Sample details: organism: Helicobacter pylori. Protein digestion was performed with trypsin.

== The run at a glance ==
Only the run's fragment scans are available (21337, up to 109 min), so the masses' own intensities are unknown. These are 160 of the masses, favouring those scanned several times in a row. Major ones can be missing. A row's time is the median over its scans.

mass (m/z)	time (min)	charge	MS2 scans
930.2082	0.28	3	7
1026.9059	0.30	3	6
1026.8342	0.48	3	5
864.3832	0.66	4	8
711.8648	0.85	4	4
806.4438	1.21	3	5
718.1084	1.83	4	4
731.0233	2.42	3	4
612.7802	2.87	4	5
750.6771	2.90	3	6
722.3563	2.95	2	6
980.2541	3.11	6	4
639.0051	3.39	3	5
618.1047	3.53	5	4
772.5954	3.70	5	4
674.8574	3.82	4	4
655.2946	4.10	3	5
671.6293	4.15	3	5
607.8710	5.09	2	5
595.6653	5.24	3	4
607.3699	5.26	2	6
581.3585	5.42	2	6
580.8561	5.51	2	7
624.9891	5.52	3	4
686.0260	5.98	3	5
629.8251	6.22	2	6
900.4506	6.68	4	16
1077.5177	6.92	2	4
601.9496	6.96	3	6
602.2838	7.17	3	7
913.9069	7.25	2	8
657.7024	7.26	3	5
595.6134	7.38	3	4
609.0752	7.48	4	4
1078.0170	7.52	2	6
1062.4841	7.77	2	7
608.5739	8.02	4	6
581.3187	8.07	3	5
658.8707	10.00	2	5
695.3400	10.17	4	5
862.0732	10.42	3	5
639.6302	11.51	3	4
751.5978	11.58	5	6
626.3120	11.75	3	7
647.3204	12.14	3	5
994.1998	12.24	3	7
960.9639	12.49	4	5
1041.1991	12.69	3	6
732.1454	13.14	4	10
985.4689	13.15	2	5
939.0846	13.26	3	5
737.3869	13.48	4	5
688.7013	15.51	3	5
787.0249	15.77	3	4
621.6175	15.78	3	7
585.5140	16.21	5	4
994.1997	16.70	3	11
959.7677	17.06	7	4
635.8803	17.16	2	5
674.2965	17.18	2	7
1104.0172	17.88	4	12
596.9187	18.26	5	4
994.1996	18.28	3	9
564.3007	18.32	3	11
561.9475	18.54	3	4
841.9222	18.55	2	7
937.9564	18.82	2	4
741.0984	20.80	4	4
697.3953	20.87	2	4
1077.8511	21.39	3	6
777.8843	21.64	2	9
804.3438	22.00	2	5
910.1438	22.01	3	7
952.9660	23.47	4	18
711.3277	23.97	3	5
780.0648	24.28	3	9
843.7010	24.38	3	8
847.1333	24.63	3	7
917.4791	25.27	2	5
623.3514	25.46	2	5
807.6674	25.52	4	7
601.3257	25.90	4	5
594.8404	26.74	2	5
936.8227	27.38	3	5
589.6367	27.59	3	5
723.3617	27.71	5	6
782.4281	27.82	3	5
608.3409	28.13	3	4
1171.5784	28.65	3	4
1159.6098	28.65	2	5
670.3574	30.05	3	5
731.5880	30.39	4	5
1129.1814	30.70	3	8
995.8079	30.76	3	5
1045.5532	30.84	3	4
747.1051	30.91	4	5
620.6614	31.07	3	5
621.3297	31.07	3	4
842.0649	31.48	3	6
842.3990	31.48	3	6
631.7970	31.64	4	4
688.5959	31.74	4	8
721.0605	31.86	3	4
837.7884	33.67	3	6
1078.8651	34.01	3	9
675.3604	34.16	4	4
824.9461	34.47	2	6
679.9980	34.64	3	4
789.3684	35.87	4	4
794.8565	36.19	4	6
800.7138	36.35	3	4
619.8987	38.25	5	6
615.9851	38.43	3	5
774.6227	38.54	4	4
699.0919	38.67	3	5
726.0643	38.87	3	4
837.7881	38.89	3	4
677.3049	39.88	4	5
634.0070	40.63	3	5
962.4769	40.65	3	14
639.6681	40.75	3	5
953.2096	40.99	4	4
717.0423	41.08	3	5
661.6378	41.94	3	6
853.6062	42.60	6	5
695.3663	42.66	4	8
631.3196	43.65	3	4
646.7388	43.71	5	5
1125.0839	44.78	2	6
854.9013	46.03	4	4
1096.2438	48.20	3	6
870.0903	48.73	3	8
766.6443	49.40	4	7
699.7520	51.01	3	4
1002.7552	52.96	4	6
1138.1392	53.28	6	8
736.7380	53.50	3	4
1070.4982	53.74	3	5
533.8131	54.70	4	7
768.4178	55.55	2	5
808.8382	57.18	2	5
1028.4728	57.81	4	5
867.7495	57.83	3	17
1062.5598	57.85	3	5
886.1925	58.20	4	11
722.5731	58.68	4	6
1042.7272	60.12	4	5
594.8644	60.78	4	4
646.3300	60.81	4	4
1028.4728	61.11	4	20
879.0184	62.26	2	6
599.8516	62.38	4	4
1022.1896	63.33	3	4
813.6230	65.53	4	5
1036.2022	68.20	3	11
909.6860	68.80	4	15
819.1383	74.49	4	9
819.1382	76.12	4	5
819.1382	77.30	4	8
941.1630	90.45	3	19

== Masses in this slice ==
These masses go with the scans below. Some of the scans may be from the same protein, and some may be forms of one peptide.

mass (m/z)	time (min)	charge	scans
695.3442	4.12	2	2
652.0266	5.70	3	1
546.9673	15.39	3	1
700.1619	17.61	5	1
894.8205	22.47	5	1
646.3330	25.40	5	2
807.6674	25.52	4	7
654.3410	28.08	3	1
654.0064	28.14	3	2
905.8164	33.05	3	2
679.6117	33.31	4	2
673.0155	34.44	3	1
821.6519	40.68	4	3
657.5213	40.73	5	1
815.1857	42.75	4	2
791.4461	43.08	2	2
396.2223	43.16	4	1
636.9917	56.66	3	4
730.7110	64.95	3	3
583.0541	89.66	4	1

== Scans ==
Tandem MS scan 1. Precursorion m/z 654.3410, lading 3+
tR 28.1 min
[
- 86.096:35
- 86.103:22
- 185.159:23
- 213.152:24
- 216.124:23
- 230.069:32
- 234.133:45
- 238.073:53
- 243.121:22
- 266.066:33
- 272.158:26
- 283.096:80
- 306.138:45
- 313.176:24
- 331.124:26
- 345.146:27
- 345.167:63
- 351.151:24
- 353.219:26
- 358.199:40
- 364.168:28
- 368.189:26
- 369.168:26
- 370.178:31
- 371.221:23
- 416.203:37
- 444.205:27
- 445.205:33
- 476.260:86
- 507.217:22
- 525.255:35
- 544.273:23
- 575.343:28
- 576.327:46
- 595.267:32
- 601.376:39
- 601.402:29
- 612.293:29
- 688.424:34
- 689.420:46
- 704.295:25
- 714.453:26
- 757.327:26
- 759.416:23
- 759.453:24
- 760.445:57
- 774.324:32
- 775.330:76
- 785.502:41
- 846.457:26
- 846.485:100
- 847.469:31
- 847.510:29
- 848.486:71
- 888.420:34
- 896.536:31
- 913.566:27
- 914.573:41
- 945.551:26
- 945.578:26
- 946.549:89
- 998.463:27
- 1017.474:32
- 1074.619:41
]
Peak assignments: 476.260 y4+, 575.343 y5+ +V, 688.424 y6+ +L, 759.453 y7+ +A, 846.485 y8+ +S, 945.551 y9+ +V, 331.124 b4+, 444.205 b5+ +L, 345.167 y3-H2O+, 371.221 y7-H2O++, 525.255 b6-H2O+, 998.463 b10-NH3+, 86.096 immonium L/I, 946.549 y9+ M+1
Proposed peptide: TGDGLVC[Carbamidomethyl]ALQVSALVLESK picked at isotope +1
How sure: tentative, 40%
Not ruled out: TGDGLVC[Carbamidomethyl]ALQ[Deamidated]VSALVLESK [speculative, 25%]; other [speculative, 35%]
From: Phosphoglucosamine mutase (glmM, P25177), if the peptide is right

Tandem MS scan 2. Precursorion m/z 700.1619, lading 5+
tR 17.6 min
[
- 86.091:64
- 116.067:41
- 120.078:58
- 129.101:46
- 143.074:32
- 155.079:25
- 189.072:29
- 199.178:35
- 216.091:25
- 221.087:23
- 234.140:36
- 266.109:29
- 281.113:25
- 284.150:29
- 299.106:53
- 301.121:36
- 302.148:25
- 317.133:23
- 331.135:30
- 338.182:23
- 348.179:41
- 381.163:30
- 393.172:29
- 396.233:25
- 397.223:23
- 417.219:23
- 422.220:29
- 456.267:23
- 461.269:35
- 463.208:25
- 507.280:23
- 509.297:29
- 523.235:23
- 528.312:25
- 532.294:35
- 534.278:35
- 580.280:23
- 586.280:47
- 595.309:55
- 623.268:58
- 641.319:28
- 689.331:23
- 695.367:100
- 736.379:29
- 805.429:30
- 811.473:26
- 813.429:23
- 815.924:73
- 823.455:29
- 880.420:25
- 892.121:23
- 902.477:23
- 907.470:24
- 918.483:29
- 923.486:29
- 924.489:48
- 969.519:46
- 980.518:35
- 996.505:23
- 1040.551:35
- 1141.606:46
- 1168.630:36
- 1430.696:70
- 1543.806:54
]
Peak assignments: 234.140 y2+ +SK, 348.179 y3+ +N, 461.269 y4+ +L, 695.367 y6+ +YA, 923.486 y8+ +DI, 1430.696 y12+, 1543.806 y13+ +L, 815.924 y14++ +S, 892.121 y24+++, 823.455 b8+, 1168.630 b11+ +TML, 129.101 y1-H2O+, 586.280 y10-NH3++, 338.182 LSH internal
Proposed peptide: STLLSHLATMLKPDSGTISLLEHQDIYALNSK
How sure: good, 90%
From: ABC transporter ATP-binding protein (BB451_02745, A0AB73QHT4)

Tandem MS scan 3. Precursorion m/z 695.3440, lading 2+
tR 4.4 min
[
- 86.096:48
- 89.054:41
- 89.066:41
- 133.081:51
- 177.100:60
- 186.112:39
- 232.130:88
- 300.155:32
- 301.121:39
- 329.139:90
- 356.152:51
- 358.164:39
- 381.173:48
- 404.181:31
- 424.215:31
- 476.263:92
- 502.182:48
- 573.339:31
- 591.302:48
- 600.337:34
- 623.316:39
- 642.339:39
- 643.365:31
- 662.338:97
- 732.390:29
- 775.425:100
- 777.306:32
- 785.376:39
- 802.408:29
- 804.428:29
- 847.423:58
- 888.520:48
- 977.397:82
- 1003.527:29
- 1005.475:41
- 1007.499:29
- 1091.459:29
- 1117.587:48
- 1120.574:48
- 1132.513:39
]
Peak assignments: 591.302 y5+, 662.338 y6+ +A, 775.425 y7+ +I, 888.520 y8+ +I, 1003.527 y9+ +D, 1117.587 y10+ +N, 502.182 b4+, 300.155 IAD internal, 86.096 immonium L/I
Proposed peptide: [Acetyl]-MVNDIIADSLTR
How sure: firm, 99%
From: Small ribosomal subunit protein uS8 (rpsH, P66621)

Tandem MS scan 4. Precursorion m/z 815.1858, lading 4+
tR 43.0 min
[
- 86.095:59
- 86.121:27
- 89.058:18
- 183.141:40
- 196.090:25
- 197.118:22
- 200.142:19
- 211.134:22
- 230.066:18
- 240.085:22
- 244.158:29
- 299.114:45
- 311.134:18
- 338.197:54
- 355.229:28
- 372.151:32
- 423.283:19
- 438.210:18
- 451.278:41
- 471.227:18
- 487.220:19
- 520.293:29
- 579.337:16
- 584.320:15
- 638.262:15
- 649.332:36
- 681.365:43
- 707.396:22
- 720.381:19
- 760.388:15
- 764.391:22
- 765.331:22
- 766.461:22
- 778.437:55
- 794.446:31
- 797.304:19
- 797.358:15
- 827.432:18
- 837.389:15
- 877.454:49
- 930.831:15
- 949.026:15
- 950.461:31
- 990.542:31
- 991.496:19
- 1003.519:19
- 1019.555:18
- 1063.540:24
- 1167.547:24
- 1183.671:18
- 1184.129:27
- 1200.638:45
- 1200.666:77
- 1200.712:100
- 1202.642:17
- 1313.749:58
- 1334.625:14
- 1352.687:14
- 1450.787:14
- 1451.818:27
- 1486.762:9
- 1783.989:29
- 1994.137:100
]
Peak assignments: 764.391 y7+, 877.454 y8+ +L, 990.542 y9+ +I, 1200.666 y11+ +PI, 1313.749 y12+ +L, 1450.787 y13+ +H, 1783.989 y16+ +VYA, 949.026 y17++ +I, 1994.137 y18+ +P, 1184.129 y22++, 827.432 y23+++ +L, 579.337 b5+, 707.396 b6+ +Q, 778.437 b7+ +A, 1183.671 y11-NH3+, 355.229 LIQ internal, 471.227 VYAH internal, 681.365 PIVYAH internal, 86.095 immonium L/I
Proposed peptide: [Gln->pyro-Glu]-QILIQQALGSNDPIVYAHLPIILDETSGKK
How sure: good, 90%
From: GlutamylGlutaminyl-tRNA synthetase (gltX2, Q9ZLJ1)

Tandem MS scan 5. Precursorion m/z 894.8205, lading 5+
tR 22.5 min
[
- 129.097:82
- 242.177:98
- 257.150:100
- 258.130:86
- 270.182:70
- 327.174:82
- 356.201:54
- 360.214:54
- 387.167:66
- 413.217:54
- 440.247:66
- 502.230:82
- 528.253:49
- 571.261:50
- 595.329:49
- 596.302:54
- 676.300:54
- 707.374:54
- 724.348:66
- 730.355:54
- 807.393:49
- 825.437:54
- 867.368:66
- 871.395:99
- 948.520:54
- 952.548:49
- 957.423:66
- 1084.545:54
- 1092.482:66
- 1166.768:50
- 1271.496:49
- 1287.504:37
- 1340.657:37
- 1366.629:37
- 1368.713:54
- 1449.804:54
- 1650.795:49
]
Peak assignments: -
Proposed peptide: no reliable match

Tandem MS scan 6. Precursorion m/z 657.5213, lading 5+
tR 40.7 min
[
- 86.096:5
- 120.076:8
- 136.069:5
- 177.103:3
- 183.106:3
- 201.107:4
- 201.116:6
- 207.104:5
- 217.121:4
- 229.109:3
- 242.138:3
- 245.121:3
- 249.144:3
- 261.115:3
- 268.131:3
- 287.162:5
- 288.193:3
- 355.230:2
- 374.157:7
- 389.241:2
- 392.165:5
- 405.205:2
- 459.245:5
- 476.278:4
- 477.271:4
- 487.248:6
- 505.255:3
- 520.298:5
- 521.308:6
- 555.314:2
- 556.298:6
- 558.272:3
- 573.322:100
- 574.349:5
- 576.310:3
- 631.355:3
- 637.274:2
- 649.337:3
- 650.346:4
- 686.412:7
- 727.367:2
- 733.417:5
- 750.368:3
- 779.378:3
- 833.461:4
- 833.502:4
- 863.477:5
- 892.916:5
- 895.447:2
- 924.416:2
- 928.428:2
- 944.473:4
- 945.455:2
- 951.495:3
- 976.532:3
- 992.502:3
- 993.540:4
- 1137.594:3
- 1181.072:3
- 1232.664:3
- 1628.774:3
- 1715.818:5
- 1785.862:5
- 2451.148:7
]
Peak assignments: 476.278 y4+, 573.322 y5+ +P, 686.412 y6+ +I, 833.502 y7+ +F, 505.255 b4+, 576.310 b5+ +A, 2451.148 b23+, 459.245 y4-NH3+, 555.314 y5-H2O+, 556.298 y5-NH3+, 487.248 b4-H2O+, 477.271 a4+, 86.096 immonium L/I
Proposed peptide: EVYIAGILQHIEEAGIHSGDSAC[Carbamidomethyl]FIPSTLR
How sure: tentative, 60%
Not ruled out: other [tentative, 40%]
From: a variant or close relative of Carbamoyl phosphate synthase large chain (carB, A0A7K1P1C1), if the peptide is right

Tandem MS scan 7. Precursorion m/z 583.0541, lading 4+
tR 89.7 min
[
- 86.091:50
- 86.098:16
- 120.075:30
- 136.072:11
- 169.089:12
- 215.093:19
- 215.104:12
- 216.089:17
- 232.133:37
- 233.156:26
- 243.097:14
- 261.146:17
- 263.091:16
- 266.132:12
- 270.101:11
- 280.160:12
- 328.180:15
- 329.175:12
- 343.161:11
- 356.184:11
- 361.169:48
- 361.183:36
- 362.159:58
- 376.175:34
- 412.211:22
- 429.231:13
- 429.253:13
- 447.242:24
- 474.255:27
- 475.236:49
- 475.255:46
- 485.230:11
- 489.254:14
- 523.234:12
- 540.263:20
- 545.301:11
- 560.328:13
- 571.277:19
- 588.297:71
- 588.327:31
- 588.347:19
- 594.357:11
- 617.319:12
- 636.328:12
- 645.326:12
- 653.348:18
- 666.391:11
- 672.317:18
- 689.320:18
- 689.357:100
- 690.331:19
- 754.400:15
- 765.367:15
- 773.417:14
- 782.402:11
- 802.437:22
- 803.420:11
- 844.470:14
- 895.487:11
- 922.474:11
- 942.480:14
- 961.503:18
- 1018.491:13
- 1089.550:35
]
Peak assignments: 361.183 y3+ +EGR, 689.357 y6+ +TNI, 802.437 y7+ +I, 1089.550 y10+ +EGT, 215.104 b2+ +VD, 475.255 b4+ +FI, 588.347 b5+ +L, 571.277 y5-NH3+, 754.400 b7-H2O+, 86.098 immonium L/I
Proposed peptide: VDFILPSLNQLEGTITNIEGR
How sure: good, 90%
From: a variant or close relative of NADH-quinone oxidoreductase subunit G (EGV97_01445, A0A7Z6V1K2)

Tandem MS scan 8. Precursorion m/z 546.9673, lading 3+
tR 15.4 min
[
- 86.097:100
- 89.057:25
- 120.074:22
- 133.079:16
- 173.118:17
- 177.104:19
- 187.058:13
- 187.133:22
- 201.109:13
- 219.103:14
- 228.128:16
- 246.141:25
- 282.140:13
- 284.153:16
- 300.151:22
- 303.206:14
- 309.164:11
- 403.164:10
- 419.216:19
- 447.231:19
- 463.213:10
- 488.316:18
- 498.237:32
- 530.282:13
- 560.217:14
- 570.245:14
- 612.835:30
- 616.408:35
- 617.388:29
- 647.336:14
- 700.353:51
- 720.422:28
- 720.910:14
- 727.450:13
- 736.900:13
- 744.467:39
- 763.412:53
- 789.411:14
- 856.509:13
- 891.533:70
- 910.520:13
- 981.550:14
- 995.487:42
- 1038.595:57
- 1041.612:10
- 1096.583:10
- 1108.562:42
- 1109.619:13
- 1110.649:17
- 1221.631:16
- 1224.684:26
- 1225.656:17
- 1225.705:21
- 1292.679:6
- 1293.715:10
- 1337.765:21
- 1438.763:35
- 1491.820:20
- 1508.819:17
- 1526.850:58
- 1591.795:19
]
Peak assignments: 303.206 y2+ +RK, 616.408 y5+ +SIL, 744.467 y6+ +Q, 891.533 y7+ +F, 1038.595 y8+ +F, 1109.619 y9+ +A, 1224.684 y10+ +D, 612.835 y10++, 1337.765 y11+ +I, 763.412 y13++ +ST, 530.282 b5+, 727.450 y6-NH3+, 1508.819 y13-NH3+, 284.153 b3-H2O+, 300.151 IDA internal, 86.097 immonium L/I
Proposed peptide: ISTIDAFFQSILRK
How sure: firm, 99%
From: DNA 3'-5' helicase (AA973_06545, A0A1A9H9X7)

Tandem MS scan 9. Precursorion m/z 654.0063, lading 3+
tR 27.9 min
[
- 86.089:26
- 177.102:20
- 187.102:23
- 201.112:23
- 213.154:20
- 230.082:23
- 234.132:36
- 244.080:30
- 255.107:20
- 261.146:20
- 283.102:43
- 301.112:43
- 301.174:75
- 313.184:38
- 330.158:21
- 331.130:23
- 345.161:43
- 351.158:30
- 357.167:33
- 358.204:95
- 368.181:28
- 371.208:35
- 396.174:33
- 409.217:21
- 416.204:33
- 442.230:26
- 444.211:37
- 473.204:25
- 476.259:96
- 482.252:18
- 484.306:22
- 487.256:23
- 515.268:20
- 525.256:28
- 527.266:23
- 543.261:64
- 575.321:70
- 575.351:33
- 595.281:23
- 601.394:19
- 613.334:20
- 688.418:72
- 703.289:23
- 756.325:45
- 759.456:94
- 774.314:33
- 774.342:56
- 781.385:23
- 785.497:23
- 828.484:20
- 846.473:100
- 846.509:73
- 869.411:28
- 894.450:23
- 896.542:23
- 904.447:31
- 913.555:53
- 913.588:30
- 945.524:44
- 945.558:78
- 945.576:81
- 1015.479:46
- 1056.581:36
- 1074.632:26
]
Peak assignments: 575.351 y5+, 688.418 y6+ +L, 759.456 y7+ +A, 846.509 y8+ +S, 945.558 y9+ +V, 331.130 b4+, 444.211 b5+ +L, 774.342 b8+ +VC[Carbamidomethyl]A, 1015.479 b10+ +LQ, 828.484 y8-H2O+, 1056.581 y10-NH3+, 756.325 b8-H2O+, 869.411 b9-H2O+, 313.184 ALQ internal
Proposed peptide: TGDGLVC[Carbamidomethyl]ALQVSALVLESK
How sure: good, 90%
From: Phosphoglucosamine mutase (glmM, P25177)

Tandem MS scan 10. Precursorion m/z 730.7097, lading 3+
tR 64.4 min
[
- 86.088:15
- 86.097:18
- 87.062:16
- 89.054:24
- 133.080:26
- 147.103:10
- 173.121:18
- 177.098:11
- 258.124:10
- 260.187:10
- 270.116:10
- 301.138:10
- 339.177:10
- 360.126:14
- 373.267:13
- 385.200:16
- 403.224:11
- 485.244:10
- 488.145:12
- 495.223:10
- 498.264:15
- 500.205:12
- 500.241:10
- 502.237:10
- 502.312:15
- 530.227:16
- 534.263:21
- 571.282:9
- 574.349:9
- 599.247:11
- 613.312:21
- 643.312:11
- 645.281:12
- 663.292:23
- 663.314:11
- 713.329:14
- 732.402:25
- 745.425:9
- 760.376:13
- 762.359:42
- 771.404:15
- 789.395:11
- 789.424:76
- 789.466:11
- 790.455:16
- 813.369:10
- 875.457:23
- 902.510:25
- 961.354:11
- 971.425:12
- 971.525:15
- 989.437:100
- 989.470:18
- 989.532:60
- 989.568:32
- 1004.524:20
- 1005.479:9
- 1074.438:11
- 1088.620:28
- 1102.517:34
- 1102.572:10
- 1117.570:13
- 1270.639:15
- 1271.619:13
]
Peak assignments: 502.312 y4+, 732.402 y6+ +TE, 789.424 y7+ +G, 902.510 y8+ +I, 989.532 y9+ +S, 1088.620 y10+ +V, 385.200 b4+, 613.312 b6+ +ID, 760.376 b7+ +F, 989.470 b9+ +ND, 1102.517 b10+ +L, 771.404 y7-H2O+, 971.525 y9-H2O+, 971.425 b9-H2O+, 1270.639 b12-H2O+, 1271.619 b12-NH3+, 86.097 immonium L/I
Proposed peptide: LPSSIDFNDLVSIGTEELIK
How sure: good, 90%
From: RNA polymerase sigma factor FliA (HK440_02960, A0AAE7ANX7)

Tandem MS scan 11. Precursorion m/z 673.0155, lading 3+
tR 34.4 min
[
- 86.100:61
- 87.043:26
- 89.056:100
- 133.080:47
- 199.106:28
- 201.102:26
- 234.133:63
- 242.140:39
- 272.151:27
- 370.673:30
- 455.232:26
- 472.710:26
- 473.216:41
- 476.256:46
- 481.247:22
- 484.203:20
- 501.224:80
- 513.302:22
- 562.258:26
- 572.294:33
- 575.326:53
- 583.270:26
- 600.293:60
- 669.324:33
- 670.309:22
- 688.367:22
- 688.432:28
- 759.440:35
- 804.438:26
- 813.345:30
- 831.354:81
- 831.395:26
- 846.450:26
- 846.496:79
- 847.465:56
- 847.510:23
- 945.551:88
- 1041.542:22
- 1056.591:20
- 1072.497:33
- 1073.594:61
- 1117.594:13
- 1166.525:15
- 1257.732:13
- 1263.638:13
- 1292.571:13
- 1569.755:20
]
Peak assignments: 575.326 y5+, 846.496 y8+ +SAL, 945.551 y9+ +V, 1073.594 y10+ +Q, 1257.732 y12+ +AL, 501.224 b5+, 600.293 b6+ +V, 831.354 b8+ +C[Carbamidomethyl]A, 1072.497 b10+ +LQ, 1056.591 y10-NH3+, 813.345 b8-H2O+, 572.294 a6+, 473.216 C[Carbamidomethyl]ALQ internal
Proposed peptide: [Carbamidomethyl]-TGDGLVC[Carbamidomethyl]ALQVSALVLESK
How sure: speculative, 20%
Not ruled out: TGD[Carbamidomethyl]GLVC[Carbamidomethyl]ALQVSALVLESK [speculative, 10%]; other [fair, 70%]
From: Phosphoglucosamine mutase (glmM, P25177), if the peptide is right

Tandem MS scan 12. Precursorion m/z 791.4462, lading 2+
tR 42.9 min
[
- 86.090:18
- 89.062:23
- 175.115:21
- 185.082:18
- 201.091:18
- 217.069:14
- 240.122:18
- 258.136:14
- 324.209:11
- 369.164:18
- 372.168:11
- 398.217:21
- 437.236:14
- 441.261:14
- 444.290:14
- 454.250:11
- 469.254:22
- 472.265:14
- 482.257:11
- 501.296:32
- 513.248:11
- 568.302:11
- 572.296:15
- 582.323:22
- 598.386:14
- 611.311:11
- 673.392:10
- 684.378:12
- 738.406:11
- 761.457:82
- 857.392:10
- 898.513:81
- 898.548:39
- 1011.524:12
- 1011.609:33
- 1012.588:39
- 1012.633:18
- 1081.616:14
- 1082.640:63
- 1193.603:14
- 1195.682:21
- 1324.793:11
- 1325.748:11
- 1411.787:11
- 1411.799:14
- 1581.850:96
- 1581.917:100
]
Peak assignments: 175.115 y1+ +R, 444.290 y4+ +GVL, 761.457 y7+ +FLG, 898.513 y8+ +H, 1011.609 y9+ +L, 1082.640 y10+ +A, 1324.793 y12+ +EL, 1411.799 y13+ +S, 684.378 b7+, 1081.616 b10+ +HFL, 441.261 y8-NH3++, 482.257 b5-H2O+, 398.217 LHF internal, 469.254 ALHF internal
Proposed peptide: GLSELALHFLGGVLR
How sure: firm, 99%
From: a variant or close relative of Glutamine synthetase (glnA, P94845)

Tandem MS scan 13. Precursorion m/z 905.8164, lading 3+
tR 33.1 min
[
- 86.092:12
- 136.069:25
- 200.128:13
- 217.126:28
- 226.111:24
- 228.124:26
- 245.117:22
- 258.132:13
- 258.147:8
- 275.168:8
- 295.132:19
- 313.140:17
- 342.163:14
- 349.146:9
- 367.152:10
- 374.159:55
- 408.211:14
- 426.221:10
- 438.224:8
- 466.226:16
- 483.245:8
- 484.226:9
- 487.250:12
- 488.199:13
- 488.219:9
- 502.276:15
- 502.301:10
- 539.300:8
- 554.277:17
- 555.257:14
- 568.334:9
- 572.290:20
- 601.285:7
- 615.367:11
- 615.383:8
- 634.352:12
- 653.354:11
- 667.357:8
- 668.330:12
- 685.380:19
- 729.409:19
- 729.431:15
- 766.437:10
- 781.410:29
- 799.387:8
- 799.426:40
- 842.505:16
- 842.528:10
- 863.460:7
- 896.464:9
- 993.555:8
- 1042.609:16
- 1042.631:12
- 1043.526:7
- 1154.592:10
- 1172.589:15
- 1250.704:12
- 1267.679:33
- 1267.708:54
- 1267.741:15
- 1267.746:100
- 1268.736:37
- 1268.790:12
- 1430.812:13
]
Peak assignments: 275.168 y2+ +QK, 502.301 y4+ +NI, 615.383 y5+ +L, 729.431 y6+ +N, 842.505 y7+ +I, 1042.631 y9+ +SL, 1267.741 y11+ +PQ, 1430.812 y12+ +Y, 685.380 b7+, 799.426 b8+ +N, 1172.589 b11+ +PFE, 258.147 y2-NH3+, 1250.704 y11-NH3+, 781.410 b8-H2O+, 1154.592 b11-H2O+, 1267.679 b12-H2O+
Proposed peptide: QVSSVALNPFELYPQSLINLNIQK
How sure: good, 90%
From: a variant or close relative of Phosphoglucosamine mutase (glmM, P25177)

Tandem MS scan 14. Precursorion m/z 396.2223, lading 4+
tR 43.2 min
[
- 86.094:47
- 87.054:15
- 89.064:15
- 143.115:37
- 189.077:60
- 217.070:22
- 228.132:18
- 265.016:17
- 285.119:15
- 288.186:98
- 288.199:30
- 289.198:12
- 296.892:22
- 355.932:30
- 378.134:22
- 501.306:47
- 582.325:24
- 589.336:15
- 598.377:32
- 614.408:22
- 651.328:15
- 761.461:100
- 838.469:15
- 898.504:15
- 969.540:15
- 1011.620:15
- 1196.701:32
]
Peak assignments: 288.199 y2+ +LR, 501.306 y5+ +GGV, 614.408 y6+ +L, 761.461 y7+ +F, 1011.620 y9+ +LH, 598.377 y11++ +LA, 86.094 immonium L/I
Proposed peptide: GLSELALHFLGGVLR
How sure: good, 90%
From: a variant or close relative of Glutamine synthetase (glnA, P94845)

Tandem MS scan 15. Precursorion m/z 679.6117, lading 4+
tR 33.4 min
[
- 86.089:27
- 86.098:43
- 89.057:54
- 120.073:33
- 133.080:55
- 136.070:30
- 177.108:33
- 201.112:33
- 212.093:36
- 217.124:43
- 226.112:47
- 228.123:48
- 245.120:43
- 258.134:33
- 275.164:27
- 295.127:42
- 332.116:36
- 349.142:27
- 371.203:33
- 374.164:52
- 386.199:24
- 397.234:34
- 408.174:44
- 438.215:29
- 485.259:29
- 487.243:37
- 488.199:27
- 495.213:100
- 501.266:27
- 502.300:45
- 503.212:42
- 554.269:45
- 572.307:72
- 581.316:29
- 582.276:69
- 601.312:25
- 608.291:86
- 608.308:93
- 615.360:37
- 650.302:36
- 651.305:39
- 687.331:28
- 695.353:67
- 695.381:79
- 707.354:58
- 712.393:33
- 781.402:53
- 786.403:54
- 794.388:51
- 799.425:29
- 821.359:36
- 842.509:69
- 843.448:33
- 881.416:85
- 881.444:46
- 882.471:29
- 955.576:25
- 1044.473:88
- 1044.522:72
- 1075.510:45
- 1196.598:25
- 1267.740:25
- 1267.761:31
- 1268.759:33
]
Same neutral mass as scan 13, in a different charge state and at about the same time. Shared peaks include that scan's b8+, y4+, y7+ and y11+.
Peak assignments: 502.300 y4+, 842.509 y7+ +INL, 955.576 y8+ +L, 1267.740 y11+ +PQS, 501.266 b5+, 572.307 b6+ +A, 799.425 b8+ +LN, 712.393 y6-NH3+, 86.098 immonium L/I
Proposed peptide: QVSSVALNPFELYPQSLINLNIQK
How sure: good, 90%
From: a variant or close relative of Phosphoglucosamine mutase (glmM, P25177)

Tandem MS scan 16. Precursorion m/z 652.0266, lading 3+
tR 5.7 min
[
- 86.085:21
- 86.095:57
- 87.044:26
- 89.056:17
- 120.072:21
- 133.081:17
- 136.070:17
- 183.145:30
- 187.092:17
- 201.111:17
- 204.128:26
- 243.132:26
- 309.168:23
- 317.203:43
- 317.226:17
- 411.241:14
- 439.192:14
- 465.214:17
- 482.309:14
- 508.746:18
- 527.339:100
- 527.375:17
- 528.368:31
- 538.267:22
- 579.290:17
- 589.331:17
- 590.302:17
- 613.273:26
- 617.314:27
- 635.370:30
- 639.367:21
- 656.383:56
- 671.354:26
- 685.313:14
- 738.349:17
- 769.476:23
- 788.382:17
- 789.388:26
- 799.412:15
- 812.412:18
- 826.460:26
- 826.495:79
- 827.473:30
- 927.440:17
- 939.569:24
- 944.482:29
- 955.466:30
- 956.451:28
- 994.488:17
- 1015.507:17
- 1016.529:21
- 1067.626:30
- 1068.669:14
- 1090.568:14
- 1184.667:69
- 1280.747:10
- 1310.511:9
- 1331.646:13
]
Peak assignments: 204.128 y1+ +K[Carbamidomethyl], 527.339 y4+ +PIL, 656.383 y5+ +E, 769.476 y6+ +L, 826.495 y7+ +G, 939.569 y8+ +L, 1067.626 y10+ +GA, 617.314 b6+, 788.382 b8+ +NG, 944.482 b10+ +VG, 1015.507 b11+ +A, 639.367 y5-NH3+, 927.440 b10-NH3+, 589.331 a6+, 86.095 immonium L/I
Proposed peptide: IALDFGNGVGALGLEPILK[Carbamidomethyl]
How sure: speculative, 35%
Not ruled out: other [fair, 65%]
From: Phosphomannomutase/phosphoglucomutase (HG562_06260, A0AAE7TRK4), if the peptide is right

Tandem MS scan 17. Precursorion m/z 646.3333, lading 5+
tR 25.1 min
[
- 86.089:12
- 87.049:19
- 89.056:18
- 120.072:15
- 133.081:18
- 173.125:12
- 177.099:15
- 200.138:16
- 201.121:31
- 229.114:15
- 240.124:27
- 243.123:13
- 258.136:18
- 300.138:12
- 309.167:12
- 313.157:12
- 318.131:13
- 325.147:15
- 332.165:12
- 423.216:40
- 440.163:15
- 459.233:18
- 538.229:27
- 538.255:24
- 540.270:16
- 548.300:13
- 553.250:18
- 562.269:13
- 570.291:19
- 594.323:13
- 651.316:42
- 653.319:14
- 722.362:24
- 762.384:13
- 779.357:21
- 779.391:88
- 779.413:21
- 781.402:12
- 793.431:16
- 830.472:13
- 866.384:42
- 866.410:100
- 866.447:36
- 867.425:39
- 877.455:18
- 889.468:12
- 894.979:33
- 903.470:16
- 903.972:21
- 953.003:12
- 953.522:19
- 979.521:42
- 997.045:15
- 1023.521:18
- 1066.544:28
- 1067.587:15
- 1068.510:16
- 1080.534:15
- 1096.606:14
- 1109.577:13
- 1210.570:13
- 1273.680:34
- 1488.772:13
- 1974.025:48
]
Peak assignments: 423.216 y3+ +FEK, 538.255 y4+ +D, 722.362 y6+ +AL, 779.391 y7+ +G, 866.410 y8+ +S, 979.521 y9+ +L, 1066.544 y10+ +S, 570.291 b6+, 903.470 b18++, 953.003 b19++ +V, 325.147 b3-H2O+, 553.250 b6-NH3+, 877.455 b9-NH3+, 548.300 b11-NH3++, 1488.772 b15-H2O+, 894.979 b18-NH3++, 1974.025 b20-H2O+, 1023.521 b21-NH3++, 200.138 a2+, 903.972 b18++ M+1
Proposed peptide: QVDGGLKPVFALGHSLGEVSAVSLSGALDFEK
How sure: good, 90%
From: Malonyl CoA-acyl carrier protein transacylase (AM496_01155, A0ABD4B7J0) (or a close relative)

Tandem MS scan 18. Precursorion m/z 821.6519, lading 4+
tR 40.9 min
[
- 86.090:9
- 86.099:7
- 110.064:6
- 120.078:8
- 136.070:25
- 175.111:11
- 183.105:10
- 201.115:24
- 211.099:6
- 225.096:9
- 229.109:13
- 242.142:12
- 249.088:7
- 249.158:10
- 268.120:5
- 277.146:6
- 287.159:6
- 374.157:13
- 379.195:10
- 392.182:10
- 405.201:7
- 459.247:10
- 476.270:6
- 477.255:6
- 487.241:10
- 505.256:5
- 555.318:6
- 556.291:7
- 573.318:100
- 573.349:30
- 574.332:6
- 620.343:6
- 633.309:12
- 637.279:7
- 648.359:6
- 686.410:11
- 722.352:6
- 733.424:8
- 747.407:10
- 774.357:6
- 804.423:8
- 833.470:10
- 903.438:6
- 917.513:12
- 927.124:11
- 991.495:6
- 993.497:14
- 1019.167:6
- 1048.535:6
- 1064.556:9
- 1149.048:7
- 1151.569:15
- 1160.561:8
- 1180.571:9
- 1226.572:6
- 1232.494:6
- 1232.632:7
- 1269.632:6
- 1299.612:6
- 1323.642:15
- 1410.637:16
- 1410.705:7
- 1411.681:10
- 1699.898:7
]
Peak assignments: 476.270 y4+, 686.410 y6+ +IP, 833.470 y7+ +F, 993.497 y8+ +C[Carbamidomethyl], 1064.556 y9+ +A, 1151.569 y10+ +S, 1323.642 y12+ +GD, 1410.637 y13+ +S, 774.357 y14++ +H, 1149.048 y21++, 1269.632 y23++ +LQ, 903.438 y25+++ +GI, 927.124 y26+++ +A, 1019.167 y28+++ +YI, 392.182 b3+ +EVY, 505.256 b4+ +I, 633.309 b6+ +AG, 1299.612 b24++, 459.247 y4-NH3+, 555.318 y5-H2O+, 487.241 b4-H2O+, 86.099 immonium L/I, 120.078 immonium F
Proposed peptide: EVYIAGILQHIEEAGIHSGDSAC[Carbamidomethyl]FIPSTLR
How sure: good, 90%
From: a variant or close relative of Carbamoyl phosphate synthase large chain (carB, A0A7K1P1C1)

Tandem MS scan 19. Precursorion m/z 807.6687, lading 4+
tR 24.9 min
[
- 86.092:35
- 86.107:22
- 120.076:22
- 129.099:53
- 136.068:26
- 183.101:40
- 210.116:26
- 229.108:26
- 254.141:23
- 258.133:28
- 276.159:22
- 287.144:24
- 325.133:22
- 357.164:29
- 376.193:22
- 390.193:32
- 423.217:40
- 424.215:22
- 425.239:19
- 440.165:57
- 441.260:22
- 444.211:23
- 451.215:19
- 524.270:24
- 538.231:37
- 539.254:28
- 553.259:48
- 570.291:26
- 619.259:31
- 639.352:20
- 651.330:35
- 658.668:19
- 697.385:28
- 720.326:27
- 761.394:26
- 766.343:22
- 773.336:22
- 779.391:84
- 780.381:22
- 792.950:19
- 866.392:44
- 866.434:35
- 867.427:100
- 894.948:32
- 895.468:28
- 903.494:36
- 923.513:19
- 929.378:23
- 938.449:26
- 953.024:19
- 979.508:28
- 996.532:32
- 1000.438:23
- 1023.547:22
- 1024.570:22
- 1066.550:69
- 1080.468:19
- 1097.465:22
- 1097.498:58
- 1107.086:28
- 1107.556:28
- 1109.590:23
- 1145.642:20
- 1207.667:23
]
Same neutral mass as scan 17, in a different charge state and at about the same time. The peaks in common include that scan's b6+, b19++, y3+, y7+, y9+ and y10+.
Peak assignments: 276.159 y2+ +EK, 423.217 y3+ +F, 651.330 y5+ +LD, 779.391 y7+ +GA, 390.193 y7++, 866.434 y8+ +S, 979.508 y9+ +L, 1066.550 y10+ +S, 570.291 b6+, 903.494 b18++, 953.024 b19++ +V, 996.532 b20++ +S, 761.394 y7-H2O+, 553.259 b6-NH3+, 1023.547 b10-H2O+, 1207.667 b12-H2O+
Proposed peptide: QVDGGLKPVFALGHSLGEVSAVSLSGALDFEK
How sure: good, 90%
From: Malonyl CoA-acyl carrier protein transacylase (AM496_01155, A0ABD4B7J0) (or a close relative)

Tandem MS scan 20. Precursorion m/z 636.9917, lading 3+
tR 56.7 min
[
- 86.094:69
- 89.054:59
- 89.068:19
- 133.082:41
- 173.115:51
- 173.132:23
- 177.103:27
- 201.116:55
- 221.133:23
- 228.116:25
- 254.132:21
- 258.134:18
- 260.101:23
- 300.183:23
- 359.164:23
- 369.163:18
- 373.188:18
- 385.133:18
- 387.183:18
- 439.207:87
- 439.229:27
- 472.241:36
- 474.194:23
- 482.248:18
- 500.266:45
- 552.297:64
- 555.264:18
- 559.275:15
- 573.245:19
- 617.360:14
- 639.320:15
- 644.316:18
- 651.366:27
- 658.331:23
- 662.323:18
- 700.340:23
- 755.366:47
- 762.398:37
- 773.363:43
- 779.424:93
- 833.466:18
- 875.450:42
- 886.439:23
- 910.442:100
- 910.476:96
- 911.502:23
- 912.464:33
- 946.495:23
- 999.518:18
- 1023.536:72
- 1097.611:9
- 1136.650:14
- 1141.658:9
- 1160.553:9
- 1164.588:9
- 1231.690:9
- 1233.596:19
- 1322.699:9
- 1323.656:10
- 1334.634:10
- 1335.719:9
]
Peak assignments: 439.207 y3+ +YEK, 552.297 y4+ +L, 651.366 y5+ +V, 779.424 y6+ +Q, 910.476 y7+ +M, 1023.536 y8+ +I, 1136.650 y9+ +L, 1322.699 y11+ +GE, 911.502 y16++, 300.183 b3+ +SIV, 500.266 b5+ +AE, 644.316 b7+ +SG, 773.363 b8+ +E, 886.439 b9+ +L, 999.518 b10+ +I, 762.398 y6-NH3+, 482.248 b5-H2O+, 755.366 b8-H2O+, 373.188 IMQ internal, 387.183 VAES internal, 86.094 immonium L/I
Proposed peptide: SIVAESGELIMQVLYEK
How sure: firm, 99%
From: a variant or close relative of Diaminopimelate decarboxylase (lysA, B4XMC6)

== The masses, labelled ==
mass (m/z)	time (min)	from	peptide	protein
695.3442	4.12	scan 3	[Acetyl]-MVNDIIADSLTR	rpsH
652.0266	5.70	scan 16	IALDFGNGVGALGLEPILK[Carbamidomethyl] (only a guess)	Phosphomannomutase/phosphoglucomutase (A0AAE7TRK4), if the peptide is right
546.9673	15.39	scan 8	ISTIDAFFQSILRK	DNA 3'-5' helicase (A0A1A9H9X7)
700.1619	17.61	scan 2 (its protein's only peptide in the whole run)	STLLSHLATMLKPDSGTISLLEHQDIYALNSK	ABC transporter ATP-binding protein (A0AB73QHT4) (rests on one peptide)
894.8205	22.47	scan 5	unlabelled	-
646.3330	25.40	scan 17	QVDGGLKPVFALGHSLGEVSAVSLSGALDFEK	Malonyl CoA-acyl carrier protein transacylase (A0ABD4B7J0) (or a close relative)
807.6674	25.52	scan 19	QVDGGLKPVFALGHSLGEVSAVSLSGALDFEK	Malonyl CoA-acyl carrier protein transacylase (A0ABD4B7J0) (or a close relative)
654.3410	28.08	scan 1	TGDGLVC[Carbamidomethyl]ALQVSALVLESK picked at isotope +1 (only a guess)	glmM, if the peptide is right
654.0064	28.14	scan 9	TGDGLVC[Carbamidomethyl]ALQVSALVLESK	glmM
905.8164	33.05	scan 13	QVSSVALNPFELYPQSLINLNIQK	a variant or close relative of glmM
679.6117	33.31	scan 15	QVSSVALNPFELYPQSLINLNIQK	a variant or close relative of glmM
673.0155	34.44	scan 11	[Carbamidomethyl]-TGDGLVC[Carbamidomethyl]ALQVSALVLESK (only a guess)	glmM, if the peptide is right
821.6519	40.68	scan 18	EVYIAGILQHIEEAGIHSGDSAC[Carbamidomethyl]FIPSTLR	a variant or close relative of carB
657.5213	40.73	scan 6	EVYIAGILQHIEEAGIHSGDSAC[Carbamidomethyl]FIPSTLR (uncertain)	a variant or close relative of carB, if the peptide is right
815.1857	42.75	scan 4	[Gln->pyro-Glu]-QILIQQALGSNDPIVYAHLPIILDETSGKK	gltX2
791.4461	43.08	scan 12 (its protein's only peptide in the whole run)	GLSELALHFLGGVLR	a variant or close relative of glnA (rests on one peptide)
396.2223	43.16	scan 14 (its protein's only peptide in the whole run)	GLSELALHFLGGVLR	a variant or close relative of glnA (rests on one peptide)
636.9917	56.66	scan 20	SIVAESGELIMQVLYEK	a variant or close relative of lysA
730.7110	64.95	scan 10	LPSSIDFNDLVSIGTEELIK	RNA polymerase sigma factor FliA (A0AAE7ANX7)
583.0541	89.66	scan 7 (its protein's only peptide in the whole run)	VDFILPSLNQLEGTITNIEGR	a variant or close relative of NADH-quinone oxidoreductase subunit G (A0A7Z6V1K2) (rests on one peptide)

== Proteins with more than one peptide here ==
- Scans 9, 13 and 15: 2 peptides of Phosphoglucosamine mutase (glmM, P25177) or of its close relatives. Scans 1 and 11 may belong here too.